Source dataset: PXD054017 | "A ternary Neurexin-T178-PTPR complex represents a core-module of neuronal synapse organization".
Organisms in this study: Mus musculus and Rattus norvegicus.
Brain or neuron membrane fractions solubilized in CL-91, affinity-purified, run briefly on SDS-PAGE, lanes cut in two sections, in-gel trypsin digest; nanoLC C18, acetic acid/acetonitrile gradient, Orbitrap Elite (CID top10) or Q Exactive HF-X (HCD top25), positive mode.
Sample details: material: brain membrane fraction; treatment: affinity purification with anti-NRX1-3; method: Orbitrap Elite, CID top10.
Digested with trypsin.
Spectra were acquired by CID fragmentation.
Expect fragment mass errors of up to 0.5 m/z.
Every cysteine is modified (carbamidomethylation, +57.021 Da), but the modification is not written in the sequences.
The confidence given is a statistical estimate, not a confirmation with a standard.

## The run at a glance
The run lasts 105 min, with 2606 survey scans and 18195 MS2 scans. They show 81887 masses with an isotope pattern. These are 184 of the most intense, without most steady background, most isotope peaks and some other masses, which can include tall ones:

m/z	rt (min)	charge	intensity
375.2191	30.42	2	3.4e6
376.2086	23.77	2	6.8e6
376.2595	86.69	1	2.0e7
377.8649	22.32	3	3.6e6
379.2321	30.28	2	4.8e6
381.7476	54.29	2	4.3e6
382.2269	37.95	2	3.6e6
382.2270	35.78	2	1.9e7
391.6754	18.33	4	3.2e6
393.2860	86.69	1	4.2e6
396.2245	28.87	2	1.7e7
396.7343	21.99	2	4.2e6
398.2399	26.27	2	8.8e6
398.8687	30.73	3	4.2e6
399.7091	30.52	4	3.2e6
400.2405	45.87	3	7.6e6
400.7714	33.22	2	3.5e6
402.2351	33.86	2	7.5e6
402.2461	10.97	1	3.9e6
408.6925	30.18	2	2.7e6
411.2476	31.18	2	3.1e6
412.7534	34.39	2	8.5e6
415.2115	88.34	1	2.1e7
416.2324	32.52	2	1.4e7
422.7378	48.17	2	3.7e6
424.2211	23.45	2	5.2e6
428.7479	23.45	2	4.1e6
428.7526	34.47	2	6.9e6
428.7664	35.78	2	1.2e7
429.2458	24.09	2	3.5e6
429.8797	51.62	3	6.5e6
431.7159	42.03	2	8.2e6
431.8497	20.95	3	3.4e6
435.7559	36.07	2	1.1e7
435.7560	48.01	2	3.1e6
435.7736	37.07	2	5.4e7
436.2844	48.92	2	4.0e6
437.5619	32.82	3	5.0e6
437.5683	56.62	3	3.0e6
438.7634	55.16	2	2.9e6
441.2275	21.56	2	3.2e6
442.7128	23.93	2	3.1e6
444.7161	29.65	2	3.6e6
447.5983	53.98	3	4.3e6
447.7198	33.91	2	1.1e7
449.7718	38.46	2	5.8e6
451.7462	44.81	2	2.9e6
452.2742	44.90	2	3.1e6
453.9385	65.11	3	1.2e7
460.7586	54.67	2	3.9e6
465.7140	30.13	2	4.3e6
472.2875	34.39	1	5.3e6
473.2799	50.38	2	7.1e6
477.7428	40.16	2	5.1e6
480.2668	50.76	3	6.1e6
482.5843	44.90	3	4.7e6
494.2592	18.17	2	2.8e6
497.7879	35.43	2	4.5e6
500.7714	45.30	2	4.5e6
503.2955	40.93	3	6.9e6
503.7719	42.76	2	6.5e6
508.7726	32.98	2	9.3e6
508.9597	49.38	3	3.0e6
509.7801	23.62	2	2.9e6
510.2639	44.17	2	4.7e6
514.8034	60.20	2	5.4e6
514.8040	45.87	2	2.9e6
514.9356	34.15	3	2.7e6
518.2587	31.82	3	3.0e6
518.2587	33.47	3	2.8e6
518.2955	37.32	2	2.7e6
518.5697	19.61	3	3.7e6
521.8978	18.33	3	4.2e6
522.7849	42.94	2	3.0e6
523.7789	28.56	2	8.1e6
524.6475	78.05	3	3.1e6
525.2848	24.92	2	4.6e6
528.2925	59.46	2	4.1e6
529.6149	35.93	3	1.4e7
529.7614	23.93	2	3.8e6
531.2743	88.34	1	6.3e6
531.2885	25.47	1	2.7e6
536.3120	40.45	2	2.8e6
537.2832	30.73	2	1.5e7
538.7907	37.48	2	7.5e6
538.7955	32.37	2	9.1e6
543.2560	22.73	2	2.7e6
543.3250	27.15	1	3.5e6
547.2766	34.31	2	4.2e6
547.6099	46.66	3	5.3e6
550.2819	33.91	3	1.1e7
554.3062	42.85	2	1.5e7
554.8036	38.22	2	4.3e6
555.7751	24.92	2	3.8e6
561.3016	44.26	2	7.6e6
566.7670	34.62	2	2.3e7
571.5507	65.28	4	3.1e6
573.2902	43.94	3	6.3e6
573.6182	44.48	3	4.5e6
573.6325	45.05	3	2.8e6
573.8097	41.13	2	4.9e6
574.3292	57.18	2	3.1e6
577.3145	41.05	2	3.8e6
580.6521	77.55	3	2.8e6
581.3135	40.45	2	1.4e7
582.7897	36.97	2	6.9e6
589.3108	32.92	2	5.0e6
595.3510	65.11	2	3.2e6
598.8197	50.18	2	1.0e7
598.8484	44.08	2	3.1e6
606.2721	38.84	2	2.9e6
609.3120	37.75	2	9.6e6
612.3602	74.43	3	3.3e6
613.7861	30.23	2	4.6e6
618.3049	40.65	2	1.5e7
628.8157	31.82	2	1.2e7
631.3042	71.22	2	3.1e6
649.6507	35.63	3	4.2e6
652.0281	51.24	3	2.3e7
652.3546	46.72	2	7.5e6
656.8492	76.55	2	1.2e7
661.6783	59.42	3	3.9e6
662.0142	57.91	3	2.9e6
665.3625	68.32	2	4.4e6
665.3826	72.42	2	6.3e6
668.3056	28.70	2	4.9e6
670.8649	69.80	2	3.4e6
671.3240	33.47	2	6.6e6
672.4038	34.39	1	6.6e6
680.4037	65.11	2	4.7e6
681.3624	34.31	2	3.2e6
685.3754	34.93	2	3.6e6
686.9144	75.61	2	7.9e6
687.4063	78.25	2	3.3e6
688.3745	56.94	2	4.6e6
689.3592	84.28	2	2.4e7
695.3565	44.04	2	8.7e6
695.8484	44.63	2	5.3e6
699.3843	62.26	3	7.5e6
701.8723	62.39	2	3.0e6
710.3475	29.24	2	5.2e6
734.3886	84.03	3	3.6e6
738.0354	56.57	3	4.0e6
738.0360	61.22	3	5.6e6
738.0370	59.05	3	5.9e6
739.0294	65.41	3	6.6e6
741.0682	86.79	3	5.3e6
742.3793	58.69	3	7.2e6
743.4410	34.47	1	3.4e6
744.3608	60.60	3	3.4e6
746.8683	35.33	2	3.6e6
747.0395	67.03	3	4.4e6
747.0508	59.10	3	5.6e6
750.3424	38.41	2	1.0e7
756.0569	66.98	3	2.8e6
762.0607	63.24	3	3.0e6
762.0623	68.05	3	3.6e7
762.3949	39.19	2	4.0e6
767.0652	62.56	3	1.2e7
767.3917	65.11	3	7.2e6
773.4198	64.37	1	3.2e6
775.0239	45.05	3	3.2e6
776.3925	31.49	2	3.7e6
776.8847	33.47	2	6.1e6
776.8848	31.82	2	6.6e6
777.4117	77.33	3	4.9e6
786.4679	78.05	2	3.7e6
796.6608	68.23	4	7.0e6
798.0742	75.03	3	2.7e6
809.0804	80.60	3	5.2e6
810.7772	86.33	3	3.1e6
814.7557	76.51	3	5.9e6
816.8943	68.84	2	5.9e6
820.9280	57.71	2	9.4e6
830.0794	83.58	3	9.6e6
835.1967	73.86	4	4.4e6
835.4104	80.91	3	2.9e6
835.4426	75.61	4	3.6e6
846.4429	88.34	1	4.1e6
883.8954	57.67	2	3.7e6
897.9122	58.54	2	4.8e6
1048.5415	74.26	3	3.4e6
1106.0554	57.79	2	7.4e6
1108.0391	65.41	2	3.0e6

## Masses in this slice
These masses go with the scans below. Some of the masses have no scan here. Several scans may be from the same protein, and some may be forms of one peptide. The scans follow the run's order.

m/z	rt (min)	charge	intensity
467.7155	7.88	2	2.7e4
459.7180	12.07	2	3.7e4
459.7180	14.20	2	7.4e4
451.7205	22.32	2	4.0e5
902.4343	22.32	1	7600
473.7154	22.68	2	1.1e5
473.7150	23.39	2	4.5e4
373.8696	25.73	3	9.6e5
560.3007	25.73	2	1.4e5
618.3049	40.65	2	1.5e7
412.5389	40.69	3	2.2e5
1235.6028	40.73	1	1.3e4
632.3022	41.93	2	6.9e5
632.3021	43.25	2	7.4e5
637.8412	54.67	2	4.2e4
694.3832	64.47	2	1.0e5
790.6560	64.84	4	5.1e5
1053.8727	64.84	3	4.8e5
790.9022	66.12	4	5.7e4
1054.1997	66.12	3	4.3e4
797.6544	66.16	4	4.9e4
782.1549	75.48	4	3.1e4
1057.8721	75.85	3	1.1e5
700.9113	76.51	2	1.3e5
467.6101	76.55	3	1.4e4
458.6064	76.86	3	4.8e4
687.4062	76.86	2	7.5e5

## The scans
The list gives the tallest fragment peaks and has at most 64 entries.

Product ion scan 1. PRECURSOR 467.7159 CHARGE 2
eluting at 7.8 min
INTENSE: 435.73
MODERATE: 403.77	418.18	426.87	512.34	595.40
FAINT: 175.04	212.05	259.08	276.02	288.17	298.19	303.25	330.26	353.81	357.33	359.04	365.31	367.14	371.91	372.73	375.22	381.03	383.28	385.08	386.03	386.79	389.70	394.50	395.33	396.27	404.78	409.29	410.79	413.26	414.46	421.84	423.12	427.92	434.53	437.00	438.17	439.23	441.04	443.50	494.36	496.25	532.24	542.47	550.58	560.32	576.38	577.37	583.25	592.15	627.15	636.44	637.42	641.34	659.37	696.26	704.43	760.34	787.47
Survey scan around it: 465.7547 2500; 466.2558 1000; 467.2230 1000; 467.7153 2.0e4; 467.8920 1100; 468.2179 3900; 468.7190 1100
First choice: M(ox)QM(ox)HSLR
Assignment confidence: 99%
Source protein: Carbonic anhydrase-related protein 10 (Ca10, P61215)
Ions assigned:
* 175.04 = y1
* 288.17 = y2
* 375.22 = y3
* 512.34 = y4
* 659.37 = y5
* 276.02 = b2
* 760.34 = b6
* 357.33 = y3-H2O

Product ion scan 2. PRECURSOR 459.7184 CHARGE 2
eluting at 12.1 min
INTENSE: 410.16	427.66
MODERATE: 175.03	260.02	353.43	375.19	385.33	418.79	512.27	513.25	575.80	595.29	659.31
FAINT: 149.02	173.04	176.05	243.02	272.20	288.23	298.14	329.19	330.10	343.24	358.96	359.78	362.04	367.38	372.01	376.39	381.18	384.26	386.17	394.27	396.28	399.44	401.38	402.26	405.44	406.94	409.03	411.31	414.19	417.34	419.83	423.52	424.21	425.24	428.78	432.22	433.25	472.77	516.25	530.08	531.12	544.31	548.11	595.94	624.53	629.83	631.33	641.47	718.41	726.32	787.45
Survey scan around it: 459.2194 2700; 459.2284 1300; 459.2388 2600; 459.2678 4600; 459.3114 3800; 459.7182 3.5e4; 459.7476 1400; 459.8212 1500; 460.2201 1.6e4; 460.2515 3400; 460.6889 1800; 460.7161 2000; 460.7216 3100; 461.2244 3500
Compared with scan 1, this peptide measures about 16.00 Da lighter. Shared peaks include scan 1's y1, y2, y3, y4 and y5. Shifted by that mass: that scan's b2 to 260.02.
First choice: MQM(ox)HSLR
Assignment confidence: 99%
Source protein: Carbonic anhydrase-related protein 10 (Ca10, P61215)
Ions assigned:
* 175.03 = y1
* 288.23 = y2
* 375.19 = y3
* 512.27 = y4
* 659.31 = y5
* 787.45 = y6
* 260.02 = b2
* 544.31 = b4
* 631.33 = b5
* 385.33 = y6-H2O++
* 243.02 = b2-NH3
* 726.32 = b6-H2O

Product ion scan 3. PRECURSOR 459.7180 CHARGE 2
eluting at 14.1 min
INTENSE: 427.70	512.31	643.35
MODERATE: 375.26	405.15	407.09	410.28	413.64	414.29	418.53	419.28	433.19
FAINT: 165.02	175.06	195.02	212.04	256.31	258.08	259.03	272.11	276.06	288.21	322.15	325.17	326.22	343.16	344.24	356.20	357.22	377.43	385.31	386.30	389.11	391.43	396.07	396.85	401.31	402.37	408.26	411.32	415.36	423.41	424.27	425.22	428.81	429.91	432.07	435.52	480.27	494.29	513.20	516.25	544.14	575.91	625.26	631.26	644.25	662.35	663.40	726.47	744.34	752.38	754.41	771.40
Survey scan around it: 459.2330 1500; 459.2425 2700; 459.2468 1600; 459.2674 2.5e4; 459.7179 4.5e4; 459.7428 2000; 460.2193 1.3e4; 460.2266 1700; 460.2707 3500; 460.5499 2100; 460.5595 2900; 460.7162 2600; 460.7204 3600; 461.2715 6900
The same precursor as scan 2, but 2 min later. A modification may sit on another residue here, which would move the fragments between the two sites. The peaks in common include scan 2's b4, b5, y1, y2, y3 and y4.
First choice: M(ox)QMHSLR
Assignment confidence: 99%
Source protein: Carbonic anhydrase-related protein 10 (Ca10, P61215)
Ions assigned:
* 175.06 = y1
* 288.21 = y2
* 375.26 = y3
* 512.31 = y4
* 643.35 = y5
* 771.40 = y6
* 276.06 = b2
* 407.09 = b3
* 544.14 = b4
* 631.26 = b5
* 744.34 = b6
* 494.29 = y4-H2O
* 625.26 = y5-H2O
* 258.08 = b2-H2O
* 259.03 = b2-NH3
* 389.11 = b3-H2O
* 408.26 = b3 isotope
* 513.20 = y4 isotope
* 644.25 = y5 isotope

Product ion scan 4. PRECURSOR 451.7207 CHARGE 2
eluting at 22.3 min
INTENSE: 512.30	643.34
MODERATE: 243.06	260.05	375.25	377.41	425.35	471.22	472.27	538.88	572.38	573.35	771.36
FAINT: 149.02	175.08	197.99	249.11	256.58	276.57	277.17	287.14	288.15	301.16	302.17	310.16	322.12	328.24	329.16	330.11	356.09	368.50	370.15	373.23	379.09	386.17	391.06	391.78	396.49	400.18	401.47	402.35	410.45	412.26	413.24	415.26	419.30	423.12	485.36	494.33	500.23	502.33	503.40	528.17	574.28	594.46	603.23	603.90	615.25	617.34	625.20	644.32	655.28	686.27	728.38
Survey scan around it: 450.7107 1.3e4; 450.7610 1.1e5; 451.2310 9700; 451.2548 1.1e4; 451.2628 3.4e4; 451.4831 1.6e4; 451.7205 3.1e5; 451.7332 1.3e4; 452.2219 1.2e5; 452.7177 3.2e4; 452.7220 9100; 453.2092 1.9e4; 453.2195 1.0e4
Compared with scan 3, the neutral mass is about 15.99 Da lighter. Shared peaks include scan 3's y1, y2, y3, y4, y5 and y6. Shifted by that mass: scan 3's b2 to 260.05, b3 to 391.06, b4 to 528.17, b5 to 615.25, b6 to 728.38.
First choice: MQMHSLR
Assignment confidence: 99%
Source protein: Carbonic anhydrase-related protein 10 (Ca10, P61215)
Ions assigned:
* 175.08 = y1
* 288.15 = y2
* 375.25 = y3
* 512.30 = y4
* 643.34 = y5
* 771.36 = y6
* 260.05 = b2
* 391.06 = b3
* 528.17 = b4
* 615.25 = b5
* 728.38 = b6
* 494.33 = y4-H2O
* 377.41 = y6-H2O++
* 243.06 = b2-NH3
* 644.32 = y5 isotope

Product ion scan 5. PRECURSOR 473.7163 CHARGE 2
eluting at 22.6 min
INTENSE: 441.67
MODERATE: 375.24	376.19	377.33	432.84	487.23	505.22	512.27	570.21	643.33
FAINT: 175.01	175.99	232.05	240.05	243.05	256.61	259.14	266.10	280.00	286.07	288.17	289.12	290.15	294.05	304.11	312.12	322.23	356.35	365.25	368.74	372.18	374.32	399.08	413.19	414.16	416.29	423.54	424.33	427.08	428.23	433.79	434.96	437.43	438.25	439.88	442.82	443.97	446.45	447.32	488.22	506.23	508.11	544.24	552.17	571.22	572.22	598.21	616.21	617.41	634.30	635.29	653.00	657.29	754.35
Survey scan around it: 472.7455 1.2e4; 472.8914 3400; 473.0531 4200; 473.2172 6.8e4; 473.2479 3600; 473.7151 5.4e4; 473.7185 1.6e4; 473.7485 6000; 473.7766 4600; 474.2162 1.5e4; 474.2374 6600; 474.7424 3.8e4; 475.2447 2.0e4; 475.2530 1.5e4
Relative to scan 1, the neutral mass is about 12.00 Da heavier. Recurring here: that scan's y2, y3 and y4.
First choice: (fo)-M(ox)QMHSLR
Assignment confidence: 90%
Source protein: Carbonic anhydrase-related protein 10 (Ca10, P61215)
Ions assigned:
* 288.17 = y2
* 375.24 = y3
* 512.27 = y4
* 643.33 = y5
* 304.11 = b2
* 572.22 = b4
* 286.07 = b2-H2O

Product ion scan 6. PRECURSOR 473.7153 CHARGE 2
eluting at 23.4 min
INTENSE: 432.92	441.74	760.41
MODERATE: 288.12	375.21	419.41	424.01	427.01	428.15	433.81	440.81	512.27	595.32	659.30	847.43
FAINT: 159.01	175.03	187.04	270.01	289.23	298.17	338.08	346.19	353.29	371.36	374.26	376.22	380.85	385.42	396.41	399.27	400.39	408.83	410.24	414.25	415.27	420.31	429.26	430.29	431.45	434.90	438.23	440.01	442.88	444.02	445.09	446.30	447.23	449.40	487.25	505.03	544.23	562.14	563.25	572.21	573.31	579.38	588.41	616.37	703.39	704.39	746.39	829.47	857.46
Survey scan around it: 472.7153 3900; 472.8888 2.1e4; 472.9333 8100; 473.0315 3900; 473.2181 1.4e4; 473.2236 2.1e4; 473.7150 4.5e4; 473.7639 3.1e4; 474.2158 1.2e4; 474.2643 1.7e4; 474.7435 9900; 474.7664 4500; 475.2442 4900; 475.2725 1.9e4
First choice: (fo)-MQM(ox)HSLR
Assignment confidence: 30%
Close rivals: (fo)-M(ox)QMHSLR (5%)
Source protein: Carbonic anhydrase-related protein 10 (Ca10, P61215), if the peptide is right
Ions assigned (best match):
* 175.03 = y1
* 375.21 = y3
* 512.27 = y4
* 572.21 = b4
* 288.12 = y2 or b2
* 659.30 = y5 or b5
* 376.22 = y3 isotope

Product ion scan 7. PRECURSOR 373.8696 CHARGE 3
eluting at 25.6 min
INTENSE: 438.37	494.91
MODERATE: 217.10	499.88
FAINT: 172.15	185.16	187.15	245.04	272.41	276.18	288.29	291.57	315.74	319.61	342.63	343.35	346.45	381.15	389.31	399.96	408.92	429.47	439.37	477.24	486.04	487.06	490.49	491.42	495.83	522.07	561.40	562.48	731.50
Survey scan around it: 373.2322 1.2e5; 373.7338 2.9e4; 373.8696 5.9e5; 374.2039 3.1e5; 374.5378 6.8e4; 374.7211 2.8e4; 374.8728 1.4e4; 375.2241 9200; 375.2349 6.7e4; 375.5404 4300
First choice: MLNRDTITR
Assignment confidence: 99%
Source protein: Carbonic anhydrase-related protein 10 (Ca10, P61215)
Ions assigned:
* 276.18 = y2
* 389.31 = y3
* 490.49 = y4
* 438.37 = y7++
* 494.91 = y8++
* 245.04 = b2
* 429.47 = y7-H2O++
* 486.04 = y8-H2O++
* 217.10 = a2
* 491.42 = y4 isotope

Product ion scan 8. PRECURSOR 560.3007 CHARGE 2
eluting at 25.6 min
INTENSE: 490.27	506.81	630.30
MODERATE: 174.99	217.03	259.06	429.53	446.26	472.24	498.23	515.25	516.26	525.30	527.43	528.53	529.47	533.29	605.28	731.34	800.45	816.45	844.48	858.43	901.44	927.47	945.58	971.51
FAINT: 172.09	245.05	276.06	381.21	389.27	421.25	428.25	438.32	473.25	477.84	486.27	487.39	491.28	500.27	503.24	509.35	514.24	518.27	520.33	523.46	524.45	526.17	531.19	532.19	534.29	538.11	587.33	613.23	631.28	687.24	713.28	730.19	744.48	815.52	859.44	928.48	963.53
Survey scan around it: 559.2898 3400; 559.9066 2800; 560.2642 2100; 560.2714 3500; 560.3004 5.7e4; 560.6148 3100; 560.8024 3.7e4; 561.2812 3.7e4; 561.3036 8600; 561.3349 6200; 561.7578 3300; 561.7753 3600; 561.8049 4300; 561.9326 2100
The same neutral mass as scan 7, at another charge and at about the same time. Shared peaks include scan 7's b2, y2, y3, y4 and y7++.
First choice: MLNRDTITR
Assignment confidence: 99%
Source protein: Carbonic anhydrase-related protein 10 (Ca10, P61215)
Ions assigned:
* 174.99 = y1
* 276.06 = y2
* 389.27 = y3
* 490.27 = y4
* 605.28 = y5
* 381.21 = y6++
* 438.32 = y7++
* 245.05 = b2
* 515.25 = b4
* 630.30 = b5
* 731.34 = b6
* 844.48 = b7
* 945.58 = b8
* 472.24 = y4-H2O
* 587.33 = y5-H2O
* 858.43 = y7-NH3
* 971.51 = y8-NH3
* 498.23 = b4-NH3
* 613.23 = b5-NH3
* 713.28 = b6-H2O
* 927.47 = b8-H2O
* 217.03 = a2
* 816.45 = a7
* 491.28 = y4 isotope
* 631.28 = b5 isotope
* 859.44 = y7-NH3 isotope

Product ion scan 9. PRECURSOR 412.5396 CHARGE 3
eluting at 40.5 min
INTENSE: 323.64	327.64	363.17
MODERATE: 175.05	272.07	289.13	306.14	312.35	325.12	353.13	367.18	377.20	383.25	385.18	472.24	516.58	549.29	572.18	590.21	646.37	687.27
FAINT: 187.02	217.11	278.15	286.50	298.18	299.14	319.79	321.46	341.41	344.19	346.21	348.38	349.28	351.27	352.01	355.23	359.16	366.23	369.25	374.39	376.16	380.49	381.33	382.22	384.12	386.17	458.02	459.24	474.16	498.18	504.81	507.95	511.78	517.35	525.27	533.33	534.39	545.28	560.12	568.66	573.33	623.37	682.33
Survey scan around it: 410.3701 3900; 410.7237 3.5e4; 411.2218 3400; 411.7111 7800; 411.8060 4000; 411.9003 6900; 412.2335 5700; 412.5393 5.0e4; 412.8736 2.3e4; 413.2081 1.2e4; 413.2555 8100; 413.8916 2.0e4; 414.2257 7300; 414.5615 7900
First choice: VSDSSNPFLNR
Assignment confidence: 99%
Source protein: Carbonic anhydrase-related protein 10 (Ca10, P61215)
Ions assigned:
* 175.05 = y1
* 289.13 = y2
* 549.29 = y4
* 646.37 = y5
* 323.64 = y5++
* 525.27 = y9++
* 568.66 = y10++
* 187.02 = b2
* 590.21 = b6
* 687.27 = b7
* 474.16 = b9++
* 272.07 = y2-NH3
* 385.18 = y3-NH3
* 572.18 = b6-H2O

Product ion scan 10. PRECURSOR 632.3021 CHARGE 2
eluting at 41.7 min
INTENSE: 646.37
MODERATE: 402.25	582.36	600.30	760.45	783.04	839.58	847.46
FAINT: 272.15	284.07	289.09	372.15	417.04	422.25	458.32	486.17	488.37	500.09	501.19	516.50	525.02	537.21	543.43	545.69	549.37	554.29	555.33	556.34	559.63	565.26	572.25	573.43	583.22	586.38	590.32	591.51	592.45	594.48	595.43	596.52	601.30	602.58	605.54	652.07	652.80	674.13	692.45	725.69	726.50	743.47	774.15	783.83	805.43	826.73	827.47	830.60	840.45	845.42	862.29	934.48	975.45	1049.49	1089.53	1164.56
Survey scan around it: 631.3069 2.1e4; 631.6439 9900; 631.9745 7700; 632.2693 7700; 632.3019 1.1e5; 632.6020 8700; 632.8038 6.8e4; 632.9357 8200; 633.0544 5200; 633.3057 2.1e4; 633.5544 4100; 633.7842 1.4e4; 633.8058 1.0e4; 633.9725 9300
Compared with scan 9, the neutral mass is about 27.99 Da heavier. Recurring here: scan 9's y2, y4 and y5.
First choice: VS(fo)DSSNPFLNR
Assignment confidence: 60%
Close rivals: (fo)-VSDSSNPFLNR (30%)
Source protein: Carbonic anhydrase-related protein 10 (Ca10, P61215)
Ions assigned (best match):
* 289.09 = y2
* 402.25 = y3
* 549.37 = y4
* 646.37 = y5
* 760.45 = y6
* 847.46 = y7
* 934.48 = y8
* 1049.49 = y9
* 1164.56 = y10
* 862.29 = b8
* 975.45 = b9
* 1089.53 = b10
* 272.15 = y2-NH3
* 743.47 = y6-NH3
* 486.17 = b5-H2O
* 600.30 = b6-H2O
* 845.42 = b8-NH3
* 601.30 = b6-H2O isotope

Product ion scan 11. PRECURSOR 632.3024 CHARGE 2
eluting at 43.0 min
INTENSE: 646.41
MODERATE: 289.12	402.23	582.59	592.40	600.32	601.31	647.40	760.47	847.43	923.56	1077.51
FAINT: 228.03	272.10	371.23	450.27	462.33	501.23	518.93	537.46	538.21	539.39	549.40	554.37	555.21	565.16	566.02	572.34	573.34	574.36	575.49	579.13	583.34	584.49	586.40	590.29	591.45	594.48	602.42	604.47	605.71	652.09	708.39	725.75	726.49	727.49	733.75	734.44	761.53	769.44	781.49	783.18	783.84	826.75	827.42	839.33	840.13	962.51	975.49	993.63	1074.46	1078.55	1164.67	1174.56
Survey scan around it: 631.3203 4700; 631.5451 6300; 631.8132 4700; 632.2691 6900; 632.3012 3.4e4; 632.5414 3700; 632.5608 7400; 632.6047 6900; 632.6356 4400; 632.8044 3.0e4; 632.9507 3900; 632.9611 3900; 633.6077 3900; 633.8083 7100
Compared with scan 9, the neutral mass is about 27.99 Da heavier. The peaks in common include scan 9's y2, y4 and y5. Shifted by that mass, divided by the ion's charge: that scan's y9++ to 539.39.
First choice: VSDS(fo)SNPFLNR
Assignment confidence: 75%
Close rivals: VSDSS(fo)NPFLNR (15%)
Source protein: Carbonic anhydrase-related protein 10 (Ca10, P61215)
Ions assigned (best match):
* 289.12 = y2
* 402.23 = y3
* 549.40 = y4
* 646.41 = y5
* 760.47 = y6
* 847.43 = y7
* 962.51 = y8
* 1077.51 = y9
* 539.39 = y9++
* 1164.67 = y10
* 975.49 = b9
* 272.10 = y2-NH3
* 600.32 = b6-H2O
* 590.29 = a6
* 647.40 = y5 isotope
* 761.53 = y6 isotope
* 1078.55 = y9 isotope

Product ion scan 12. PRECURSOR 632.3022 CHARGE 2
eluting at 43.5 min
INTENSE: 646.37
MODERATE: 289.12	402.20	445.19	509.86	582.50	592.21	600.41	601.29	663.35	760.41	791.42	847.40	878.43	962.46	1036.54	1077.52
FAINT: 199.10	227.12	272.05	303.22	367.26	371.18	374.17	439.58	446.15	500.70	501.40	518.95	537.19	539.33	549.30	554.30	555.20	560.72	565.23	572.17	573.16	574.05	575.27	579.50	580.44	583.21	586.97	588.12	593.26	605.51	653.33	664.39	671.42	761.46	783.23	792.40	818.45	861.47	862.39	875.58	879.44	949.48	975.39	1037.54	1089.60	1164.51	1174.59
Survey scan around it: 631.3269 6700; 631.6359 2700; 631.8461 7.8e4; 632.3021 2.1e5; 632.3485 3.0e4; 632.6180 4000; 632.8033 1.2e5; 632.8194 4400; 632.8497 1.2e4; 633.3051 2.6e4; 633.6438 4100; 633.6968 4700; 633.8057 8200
Against scan 9, the neutral mass is about 27.99 Da heavier. Recurring here: scan 9's y2, y4 and y5. Moved by the same mass, divided by the ion's charge: that scan's y9++ to 539.33.
First choice: VSDSS(fo)NPFLNR
Assignment confidence: 60%
Close rivals: VSDS(fo)SNPFLNR (25%)
Source protein: Carbonic anhydrase-related protein 10 (Ca10, P61215)
Ions assigned (best match):
* 289.12 = y2
* 402.20 = y3
* 549.30 = y4
* 646.37 = y5
* 760.41 = y6
* 962.46 = y8
* 1077.52 = y9
* 539.33 = y9++
* 1164.51 = y10
* 862.39 = b8
* 975.39 = b9
* 1089.60 = b10
* 272.05 = y2-NH3
* 371.18 = b4-H2O
* 761.46 = y6 isotope

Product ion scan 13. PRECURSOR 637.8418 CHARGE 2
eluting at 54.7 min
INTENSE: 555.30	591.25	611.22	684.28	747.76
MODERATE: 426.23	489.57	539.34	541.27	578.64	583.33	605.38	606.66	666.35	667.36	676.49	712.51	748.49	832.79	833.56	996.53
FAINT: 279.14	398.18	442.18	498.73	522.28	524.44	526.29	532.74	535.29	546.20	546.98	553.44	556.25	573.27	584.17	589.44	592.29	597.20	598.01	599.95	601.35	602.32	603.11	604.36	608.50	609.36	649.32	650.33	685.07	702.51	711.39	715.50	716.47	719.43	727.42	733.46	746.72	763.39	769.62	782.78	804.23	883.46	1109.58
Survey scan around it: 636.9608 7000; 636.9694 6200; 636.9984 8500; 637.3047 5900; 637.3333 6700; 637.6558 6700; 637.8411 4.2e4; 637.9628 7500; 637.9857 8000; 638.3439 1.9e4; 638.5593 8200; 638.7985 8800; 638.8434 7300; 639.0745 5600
First choice: LLSQNQPSQIF
Assignment confidence: 99%
Source protein: Carbonic anhydrase-related protein 10 (Ca10, P61215)
Ions assigned:
* 279.14 = y2
* 591.25 = y5
* 719.43 = y6
* 442.18 = b4
* 684.28 = b6
* 996.53 = b9
* 1109.58 = b10
* 573.27 = y5-H2O
* 539.34 = b5-NH3
* 666.35 = b6-H2O
* 667.36 = b6-NH3
* 763.39 = b7-H2O
* 592.29 = y5 isotope

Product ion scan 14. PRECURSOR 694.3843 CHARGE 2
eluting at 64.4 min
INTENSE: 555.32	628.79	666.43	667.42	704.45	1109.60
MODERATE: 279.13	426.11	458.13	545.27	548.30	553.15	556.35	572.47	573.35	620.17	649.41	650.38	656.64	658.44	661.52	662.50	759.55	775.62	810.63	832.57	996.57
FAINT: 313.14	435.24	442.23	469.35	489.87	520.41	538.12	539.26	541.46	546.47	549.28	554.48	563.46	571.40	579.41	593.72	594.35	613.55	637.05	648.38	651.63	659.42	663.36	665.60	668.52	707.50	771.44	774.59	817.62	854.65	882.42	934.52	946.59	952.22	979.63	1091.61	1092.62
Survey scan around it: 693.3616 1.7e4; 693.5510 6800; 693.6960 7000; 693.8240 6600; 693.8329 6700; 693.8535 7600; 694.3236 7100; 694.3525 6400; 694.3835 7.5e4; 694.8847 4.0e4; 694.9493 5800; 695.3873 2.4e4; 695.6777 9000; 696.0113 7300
Relative to scan 13, this peptide measures about 113.09 Da heavier. The peaks in common include that scan's b4, b9 and b10. Shifted by that mass: that scan's y5 to 704.45 (y6 here), y6 to 832.57 (y7 here).
First choice: LLSQNQPSQIFL
Assignment confidence: 99%
Source protein: Carbonic anhydrase-related protein 10 (Ca10, P61215)
Ions assigned:
* 279.13 = y2
* 520.41 = y4
* 704.45 = y6
* 832.57 = y7
* 946.59 = y8
* 442.23 = b4
* 556.35 = b5
* 996.57 = b9
* 1109.60 = b10
* 666.43 = b6-H2O
* 667.42 = b6-NH3
* 979.63 = b9-NH3
* 1091.61 = b10-H2O
* 1092.62 = b10-NH3
* 668.52 = b6-NH3 isotope

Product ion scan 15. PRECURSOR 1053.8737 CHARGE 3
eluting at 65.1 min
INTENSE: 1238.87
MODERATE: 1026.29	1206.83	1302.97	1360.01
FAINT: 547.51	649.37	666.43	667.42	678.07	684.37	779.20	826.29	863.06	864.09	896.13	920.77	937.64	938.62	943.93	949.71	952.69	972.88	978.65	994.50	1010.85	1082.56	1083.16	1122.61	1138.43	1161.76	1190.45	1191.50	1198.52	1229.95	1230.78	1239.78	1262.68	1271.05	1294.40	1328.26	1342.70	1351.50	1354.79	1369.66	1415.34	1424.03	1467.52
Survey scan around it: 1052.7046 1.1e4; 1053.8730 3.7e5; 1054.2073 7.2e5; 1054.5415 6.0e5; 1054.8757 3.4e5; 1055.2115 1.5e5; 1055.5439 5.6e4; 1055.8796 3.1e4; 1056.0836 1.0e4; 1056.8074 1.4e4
First choice: LLSQNQPSQIFLSM(ox)SDNFRPVQPLNNR
Assignment confidence: 99%
Source protein: Carbonic anhydrase-related protein 10 (Ca10, P61215)
Ions assigned:
* 937.64 = y8
* 678.07 = y11++
* 779.20 = y13++
* 896.13 = y15++
* 952.69 = y16++
* 1026.29 = y17++
* 1082.56 = y18++
* 1190.45 = y20++
* 1238.87 = y21++
* 1302.97 = y22++
* 1360.01 = y23++
* 1424.03 = y24++
* 1467.52 = y25++
* 667.42 = b6-NH3
* 938.62 = y8 isotope

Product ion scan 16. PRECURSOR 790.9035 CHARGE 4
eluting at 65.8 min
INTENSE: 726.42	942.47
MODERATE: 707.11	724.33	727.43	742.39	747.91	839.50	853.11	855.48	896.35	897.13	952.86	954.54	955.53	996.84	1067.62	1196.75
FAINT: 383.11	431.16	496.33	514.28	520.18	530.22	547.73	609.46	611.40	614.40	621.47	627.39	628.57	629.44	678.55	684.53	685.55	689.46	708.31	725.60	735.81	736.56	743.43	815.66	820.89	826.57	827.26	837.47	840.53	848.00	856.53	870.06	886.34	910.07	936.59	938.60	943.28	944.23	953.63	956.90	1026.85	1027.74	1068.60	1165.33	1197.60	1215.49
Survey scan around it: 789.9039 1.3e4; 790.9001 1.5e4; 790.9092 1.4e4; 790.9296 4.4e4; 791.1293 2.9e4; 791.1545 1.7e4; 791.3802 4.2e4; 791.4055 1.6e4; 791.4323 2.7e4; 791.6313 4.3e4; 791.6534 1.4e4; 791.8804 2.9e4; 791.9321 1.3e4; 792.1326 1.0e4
First choice: LLSQNQPSQIFLSM(ox)SDNFRPVQPLNN(deam)R
Assignment confidence: 45%
Close rivals: LLSQNQPSQIFLSM(ox)SDNFRPVQPLN(deam)NR (40%)
Source protein: Carbonic anhydrase-related protein 10 (Ca10, P61215)
Ions assigned (best match):
* 614.40 = y5
* 742.39 = y6
* 938.60 = y8
* 853.11 = y14++
* 896.35 = y15++
* 952.86 = y16++
* 724.33 = y6-H2O
* 743.43 = y6 isotope

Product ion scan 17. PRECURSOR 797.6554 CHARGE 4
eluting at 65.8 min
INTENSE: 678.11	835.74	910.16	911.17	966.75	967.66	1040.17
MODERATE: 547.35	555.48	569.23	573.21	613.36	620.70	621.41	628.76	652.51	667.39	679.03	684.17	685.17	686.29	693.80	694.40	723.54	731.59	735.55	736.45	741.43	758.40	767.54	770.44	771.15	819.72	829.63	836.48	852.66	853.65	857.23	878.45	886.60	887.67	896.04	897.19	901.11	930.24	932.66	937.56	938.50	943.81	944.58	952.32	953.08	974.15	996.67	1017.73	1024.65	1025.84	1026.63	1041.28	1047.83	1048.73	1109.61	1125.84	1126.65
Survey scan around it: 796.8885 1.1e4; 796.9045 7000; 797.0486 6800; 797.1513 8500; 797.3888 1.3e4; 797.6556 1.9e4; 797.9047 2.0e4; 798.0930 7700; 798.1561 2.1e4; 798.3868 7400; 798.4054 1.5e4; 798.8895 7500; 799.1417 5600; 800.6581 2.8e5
First choice: unidentified

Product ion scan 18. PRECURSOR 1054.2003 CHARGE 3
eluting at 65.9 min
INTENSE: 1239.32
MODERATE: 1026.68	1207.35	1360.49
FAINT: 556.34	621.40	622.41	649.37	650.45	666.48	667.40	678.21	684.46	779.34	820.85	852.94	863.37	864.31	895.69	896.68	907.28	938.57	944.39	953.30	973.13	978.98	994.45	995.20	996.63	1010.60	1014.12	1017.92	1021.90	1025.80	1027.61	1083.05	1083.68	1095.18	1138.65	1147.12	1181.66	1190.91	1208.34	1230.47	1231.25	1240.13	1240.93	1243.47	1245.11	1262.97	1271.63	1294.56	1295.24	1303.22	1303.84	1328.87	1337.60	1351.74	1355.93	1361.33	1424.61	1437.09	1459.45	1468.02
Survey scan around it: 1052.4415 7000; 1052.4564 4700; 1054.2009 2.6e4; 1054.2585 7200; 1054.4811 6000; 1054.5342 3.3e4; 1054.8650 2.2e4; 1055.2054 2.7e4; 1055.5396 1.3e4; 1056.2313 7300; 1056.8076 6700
First choice: LLSQNQPSQIFLSM(ox)SDNFRPVQPLN(deam)NR
Assignment confidence: 45%
Close rivals: LLSQNQPSQIFLSM(ox)SDNFRPVQPLNN(deam)R (35%); LLSQNQPSQIFLSM(ox)SDNFRPVQ(deam)PLNNR (15%)
Source protein: Carbonic anhydrase-related protein 10 (Ca10, P61215)
Ions assigned (best match):
* 938.57 = y8
* 896.68 = y15++
* 953.30 = y16++
* 1026.68 = y17++
* 1083.05 = y18++
* 1190.91 = y20++
* 1239.32 = y21++
* 1303.22 = y22++
* 1360.49 = y23++
* 907.28 = y23+++
* 1468.02 = y25++
* 978.98 = y25+++
* 667.40 = b6-NH3

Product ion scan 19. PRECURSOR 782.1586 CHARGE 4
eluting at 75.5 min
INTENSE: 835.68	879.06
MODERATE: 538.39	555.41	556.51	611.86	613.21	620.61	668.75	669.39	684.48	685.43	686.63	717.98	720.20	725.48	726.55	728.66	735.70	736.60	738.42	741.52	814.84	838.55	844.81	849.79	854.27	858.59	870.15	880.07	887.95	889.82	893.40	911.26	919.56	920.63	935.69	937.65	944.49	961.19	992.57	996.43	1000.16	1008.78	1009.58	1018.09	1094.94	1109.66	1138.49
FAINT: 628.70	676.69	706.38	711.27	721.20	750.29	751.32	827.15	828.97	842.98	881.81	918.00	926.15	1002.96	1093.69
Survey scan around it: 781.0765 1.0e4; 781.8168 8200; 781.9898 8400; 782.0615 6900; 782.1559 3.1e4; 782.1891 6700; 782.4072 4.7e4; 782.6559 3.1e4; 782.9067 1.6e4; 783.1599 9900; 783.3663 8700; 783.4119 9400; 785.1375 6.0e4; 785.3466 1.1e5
First choice: unknown

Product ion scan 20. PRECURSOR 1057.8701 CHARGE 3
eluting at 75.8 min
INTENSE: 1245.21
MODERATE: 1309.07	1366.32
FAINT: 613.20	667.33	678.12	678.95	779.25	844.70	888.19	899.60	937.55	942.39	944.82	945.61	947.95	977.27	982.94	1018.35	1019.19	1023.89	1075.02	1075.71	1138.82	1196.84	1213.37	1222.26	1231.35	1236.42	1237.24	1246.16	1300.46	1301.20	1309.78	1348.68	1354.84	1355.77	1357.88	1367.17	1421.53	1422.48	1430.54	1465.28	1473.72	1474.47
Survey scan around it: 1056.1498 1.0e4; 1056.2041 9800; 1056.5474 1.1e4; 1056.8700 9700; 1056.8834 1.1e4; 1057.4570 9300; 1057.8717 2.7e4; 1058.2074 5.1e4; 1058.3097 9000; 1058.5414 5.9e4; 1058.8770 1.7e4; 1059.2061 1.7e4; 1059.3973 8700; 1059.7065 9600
First choice: LLSQNQPS(fo)QIFLSMSDNFRPVQPLNNR
Assignment confidence: 30%
Close rivals: (fo)-LLSQNQPSQIFLSMSDNFRPVQPLNNR (5%)
Source protein: Carbonic anhydrase-related protein 10 (Ca10, P61215), if the peptide is right
Ions assigned (best match):
* 678.12 = y11++
* 779.25 = y13++
* 844.70 = y14++
* 888.19 = y15++
* 944.82 = y16++
* 1018.35 = y17++
* 1309.07 = y22++
* 1473.72 = y25++

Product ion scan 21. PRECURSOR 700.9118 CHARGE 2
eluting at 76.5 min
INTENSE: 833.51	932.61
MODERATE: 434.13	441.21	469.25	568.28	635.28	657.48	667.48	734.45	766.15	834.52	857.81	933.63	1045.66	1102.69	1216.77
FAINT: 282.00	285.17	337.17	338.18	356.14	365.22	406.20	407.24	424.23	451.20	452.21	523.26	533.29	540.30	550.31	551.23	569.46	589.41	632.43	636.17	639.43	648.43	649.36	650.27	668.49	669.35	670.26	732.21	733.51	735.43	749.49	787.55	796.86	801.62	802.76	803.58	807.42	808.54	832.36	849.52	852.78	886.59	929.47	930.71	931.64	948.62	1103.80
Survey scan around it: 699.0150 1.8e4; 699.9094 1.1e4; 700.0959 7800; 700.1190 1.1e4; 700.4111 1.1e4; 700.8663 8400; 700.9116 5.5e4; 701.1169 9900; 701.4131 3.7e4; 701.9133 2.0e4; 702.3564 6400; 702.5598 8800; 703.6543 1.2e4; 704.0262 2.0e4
First choice: SPNGLVVVS(fo)IFIK
Assignment confidence: 85%
Source protein: Carbonic anhydrase-related protein 10 (Ca10, P61215)
Ions assigned:
* 407.24 = y3
* 635.28 = y5
* 734.45 = y6
* 833.51 = y7
* 932.61 = y8
* 1045.66 = y9
* 1102.69 = y10
* 1216.77 = y11
* 657.48 = y12++
* 356.14 = b4
* 469.25 = b5
* 568.28 = b6
* 667.48 = b7
* 451.20 = b5-H2O
* 452.21 = b5-NH3
* 550.31 = b6-H2O
* 649.36 = b7-H2O
* 749.49 = b8-NH3
* 441.21 = a5
* 540.30 = a6
* 639.43 = a7
* 569.46 = b6 isotope
* 636.17 = y5 isotope
* 668.49 = b7 isotope
* 735.43 = y6 isotope
* 834.52 = y7 isotope
* 933.63 = y8 isotope
* 1103.80 = y10 isotope

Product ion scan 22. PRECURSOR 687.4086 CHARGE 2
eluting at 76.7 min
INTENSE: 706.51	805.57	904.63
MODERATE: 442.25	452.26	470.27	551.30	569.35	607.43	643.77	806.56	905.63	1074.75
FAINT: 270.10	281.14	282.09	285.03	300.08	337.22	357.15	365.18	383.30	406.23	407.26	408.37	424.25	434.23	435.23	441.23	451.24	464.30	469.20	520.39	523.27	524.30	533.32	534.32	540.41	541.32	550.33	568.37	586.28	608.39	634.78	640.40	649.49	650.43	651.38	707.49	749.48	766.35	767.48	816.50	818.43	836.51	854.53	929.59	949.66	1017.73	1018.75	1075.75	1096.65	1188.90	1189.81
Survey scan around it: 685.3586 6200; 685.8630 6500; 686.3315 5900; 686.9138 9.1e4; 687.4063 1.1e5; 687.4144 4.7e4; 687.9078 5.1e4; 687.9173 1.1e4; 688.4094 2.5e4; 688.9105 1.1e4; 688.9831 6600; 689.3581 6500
Relative to scan 21, the neutral mass is about 27.01 Da lighter. The peaks in common include that scan's y3. Moved by the same mass, divided by the ion's charge: scan 21's y11 to 1189.81, y12++ to 643.77.
First choice: SPN(deam)GLVVVSIFIK
Assignment confidence: 98%
Source protein: Carbonic anhydrase-related protein 10 (Ca10, P61215)
Ions assigned:
* 407.26 = y3
* 520.39 = y4
* 607.43 = y5
* 706.51 = y6
* 805.57 = y7
* 904.63 = y8
* 1017.73 = y9
* 1074.75 = y10
* 1189.81 = y11
* 643.77 = y12++
* 300.08 = b3
* 357.15 = b4
* 470.27 = b5
* 569.35 = b6
* 767.48 = b8
* 854.53 = b9
* 282.09 = b3-H2O
* 452.26 = b5-H2O
* 551.30 = b6-H2O
* 650.43 = b7-H2O
* 749.48 = b8-H2O
* 836.51 = b9-H2O
* 949.66 = b10-H2O
* 1096.65 = b11-H2O
* 442.25 = a5
* 541.32 = a6
* 640.40 = a7
* 408.37 = y3 isotope
* 608.39 = y5 isotope
* 707.49 = y6 isotope
* 806.56 = y7 isotope
* 905.63 = y8 isotope
* 1018.75 = y9 isotope
* 1075.75 = y10 isotope

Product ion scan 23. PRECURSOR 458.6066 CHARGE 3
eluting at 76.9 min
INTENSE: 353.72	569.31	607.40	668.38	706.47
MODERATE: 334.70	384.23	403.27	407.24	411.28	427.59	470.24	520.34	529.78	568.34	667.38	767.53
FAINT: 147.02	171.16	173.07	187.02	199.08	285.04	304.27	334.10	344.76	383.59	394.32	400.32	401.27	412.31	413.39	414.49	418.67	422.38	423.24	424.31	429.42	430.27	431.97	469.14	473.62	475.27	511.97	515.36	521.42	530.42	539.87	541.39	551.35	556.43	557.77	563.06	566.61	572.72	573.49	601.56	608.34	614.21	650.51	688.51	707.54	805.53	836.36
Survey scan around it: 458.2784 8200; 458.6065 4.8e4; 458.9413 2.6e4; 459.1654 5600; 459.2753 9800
The same neutral mass as scan 22, in a different charge state and at about the same time. Recurring here: scan 22's b5, b6, b8, y3, y4, y5, y6 and y7.
First choice: SPN(deam)GLVVVSIFIK
Assignment confidence: 90%
Source protein: Carbonic anhydrase-related protein 10 (Ca10, P61215)
Ions assigned:
* 407.24 = y3
* 520.34 = y4
* 607.40 = y5
* 706.47 = y6
* 353.72 = y6++
* 805.53 = y7
* 403.27 = y7++
* 470.24 = b5
* 569.31 = b6
* 668.38 = b7
* 334.70 = b7++
* 767.53 = b8
* 384.23 = b8++
* 427.59 = b9++
* 614.21 = b12++
* 521.42 = y4 isotope
* 608.34 = y5 isotope
* 707.54 = y6 isotope

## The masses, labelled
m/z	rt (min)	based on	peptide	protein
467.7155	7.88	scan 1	M(ox)QM(ox)HSLR	Ca10
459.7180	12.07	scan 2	MQM(ox)HSLR	Ca10
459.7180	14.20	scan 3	M(ox)QMHSLR	Ca10
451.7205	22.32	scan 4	MQMHSLR	Ca10
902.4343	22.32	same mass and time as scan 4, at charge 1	MQMHSLR	Ca10
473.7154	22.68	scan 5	(fo)-M(ox)QMHSLR	Ca10
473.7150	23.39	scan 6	(fo)-MQM(ox)HSLR (only a guess)	Ca10, if the peptide is right
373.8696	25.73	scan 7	MLNRDTITR	Ca10
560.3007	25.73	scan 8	MLNRDTITR	Ca10
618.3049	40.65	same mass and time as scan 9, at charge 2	VSDSSNPFLNR	Ca10
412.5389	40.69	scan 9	VSDSSNPFLNR	Ca10
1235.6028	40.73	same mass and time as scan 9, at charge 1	VSDSSNPFLNR	Ca10
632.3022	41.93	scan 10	VS(fo)DSSNPFLNR (site uncertain)	Ca10
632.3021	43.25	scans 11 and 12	VSDS(fo)SNPFLNR (site uncertain)	Ca10
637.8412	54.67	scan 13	LLSQNQPSQIF	Ca10
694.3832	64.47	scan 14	LLSQNQPSQIFL	Ca10
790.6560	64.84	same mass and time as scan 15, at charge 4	LLSQNQPSQIFLSM(ox)SDNFRPVQPLNNR	Ca10
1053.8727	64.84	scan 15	LLSQNQPSQIFLSM(ox)SDNFRPVQPLNNR	Ca10
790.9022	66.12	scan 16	LLSQNQPSQIFLSM(ox)SDNFRPVQPLNN(deam)R (site uncertain)	Ca10
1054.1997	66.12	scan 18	LLSQNQPSQIFLSM(ox)SDNFRPVQPLN(deam)NR (site uncertain)	Ca10
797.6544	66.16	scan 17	unknown	-
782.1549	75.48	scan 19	unknown	-
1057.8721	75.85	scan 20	LLSQNQPS(fo)QIFLSMSDNFRPVQPLNNR (only a guess)	Ca10, if the peptide is right
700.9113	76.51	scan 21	SPNGLVVVS(fo)IFIK	Ca10
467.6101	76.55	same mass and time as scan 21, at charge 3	SPNGLVVVS(fo)IFIK	Ca10
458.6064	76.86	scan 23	SPN(deam)GLVVVSIFIK	Ca10
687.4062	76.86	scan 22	SPN(deam)GLVVVSIFIK	Ca10

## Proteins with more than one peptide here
- Scans 1, 2, 3, 4, 5, 7, 8, 9, 10, 11, 12, 13, 14, 15, 16, 18, 21, 22 and 23: 7 peptides of Carbonic anhydrase-related protein 10 (Ca10, P61215). These scans cover residues 175-207 and 262-295 of its 328 residues. Scans 6 and 20 may belong here too.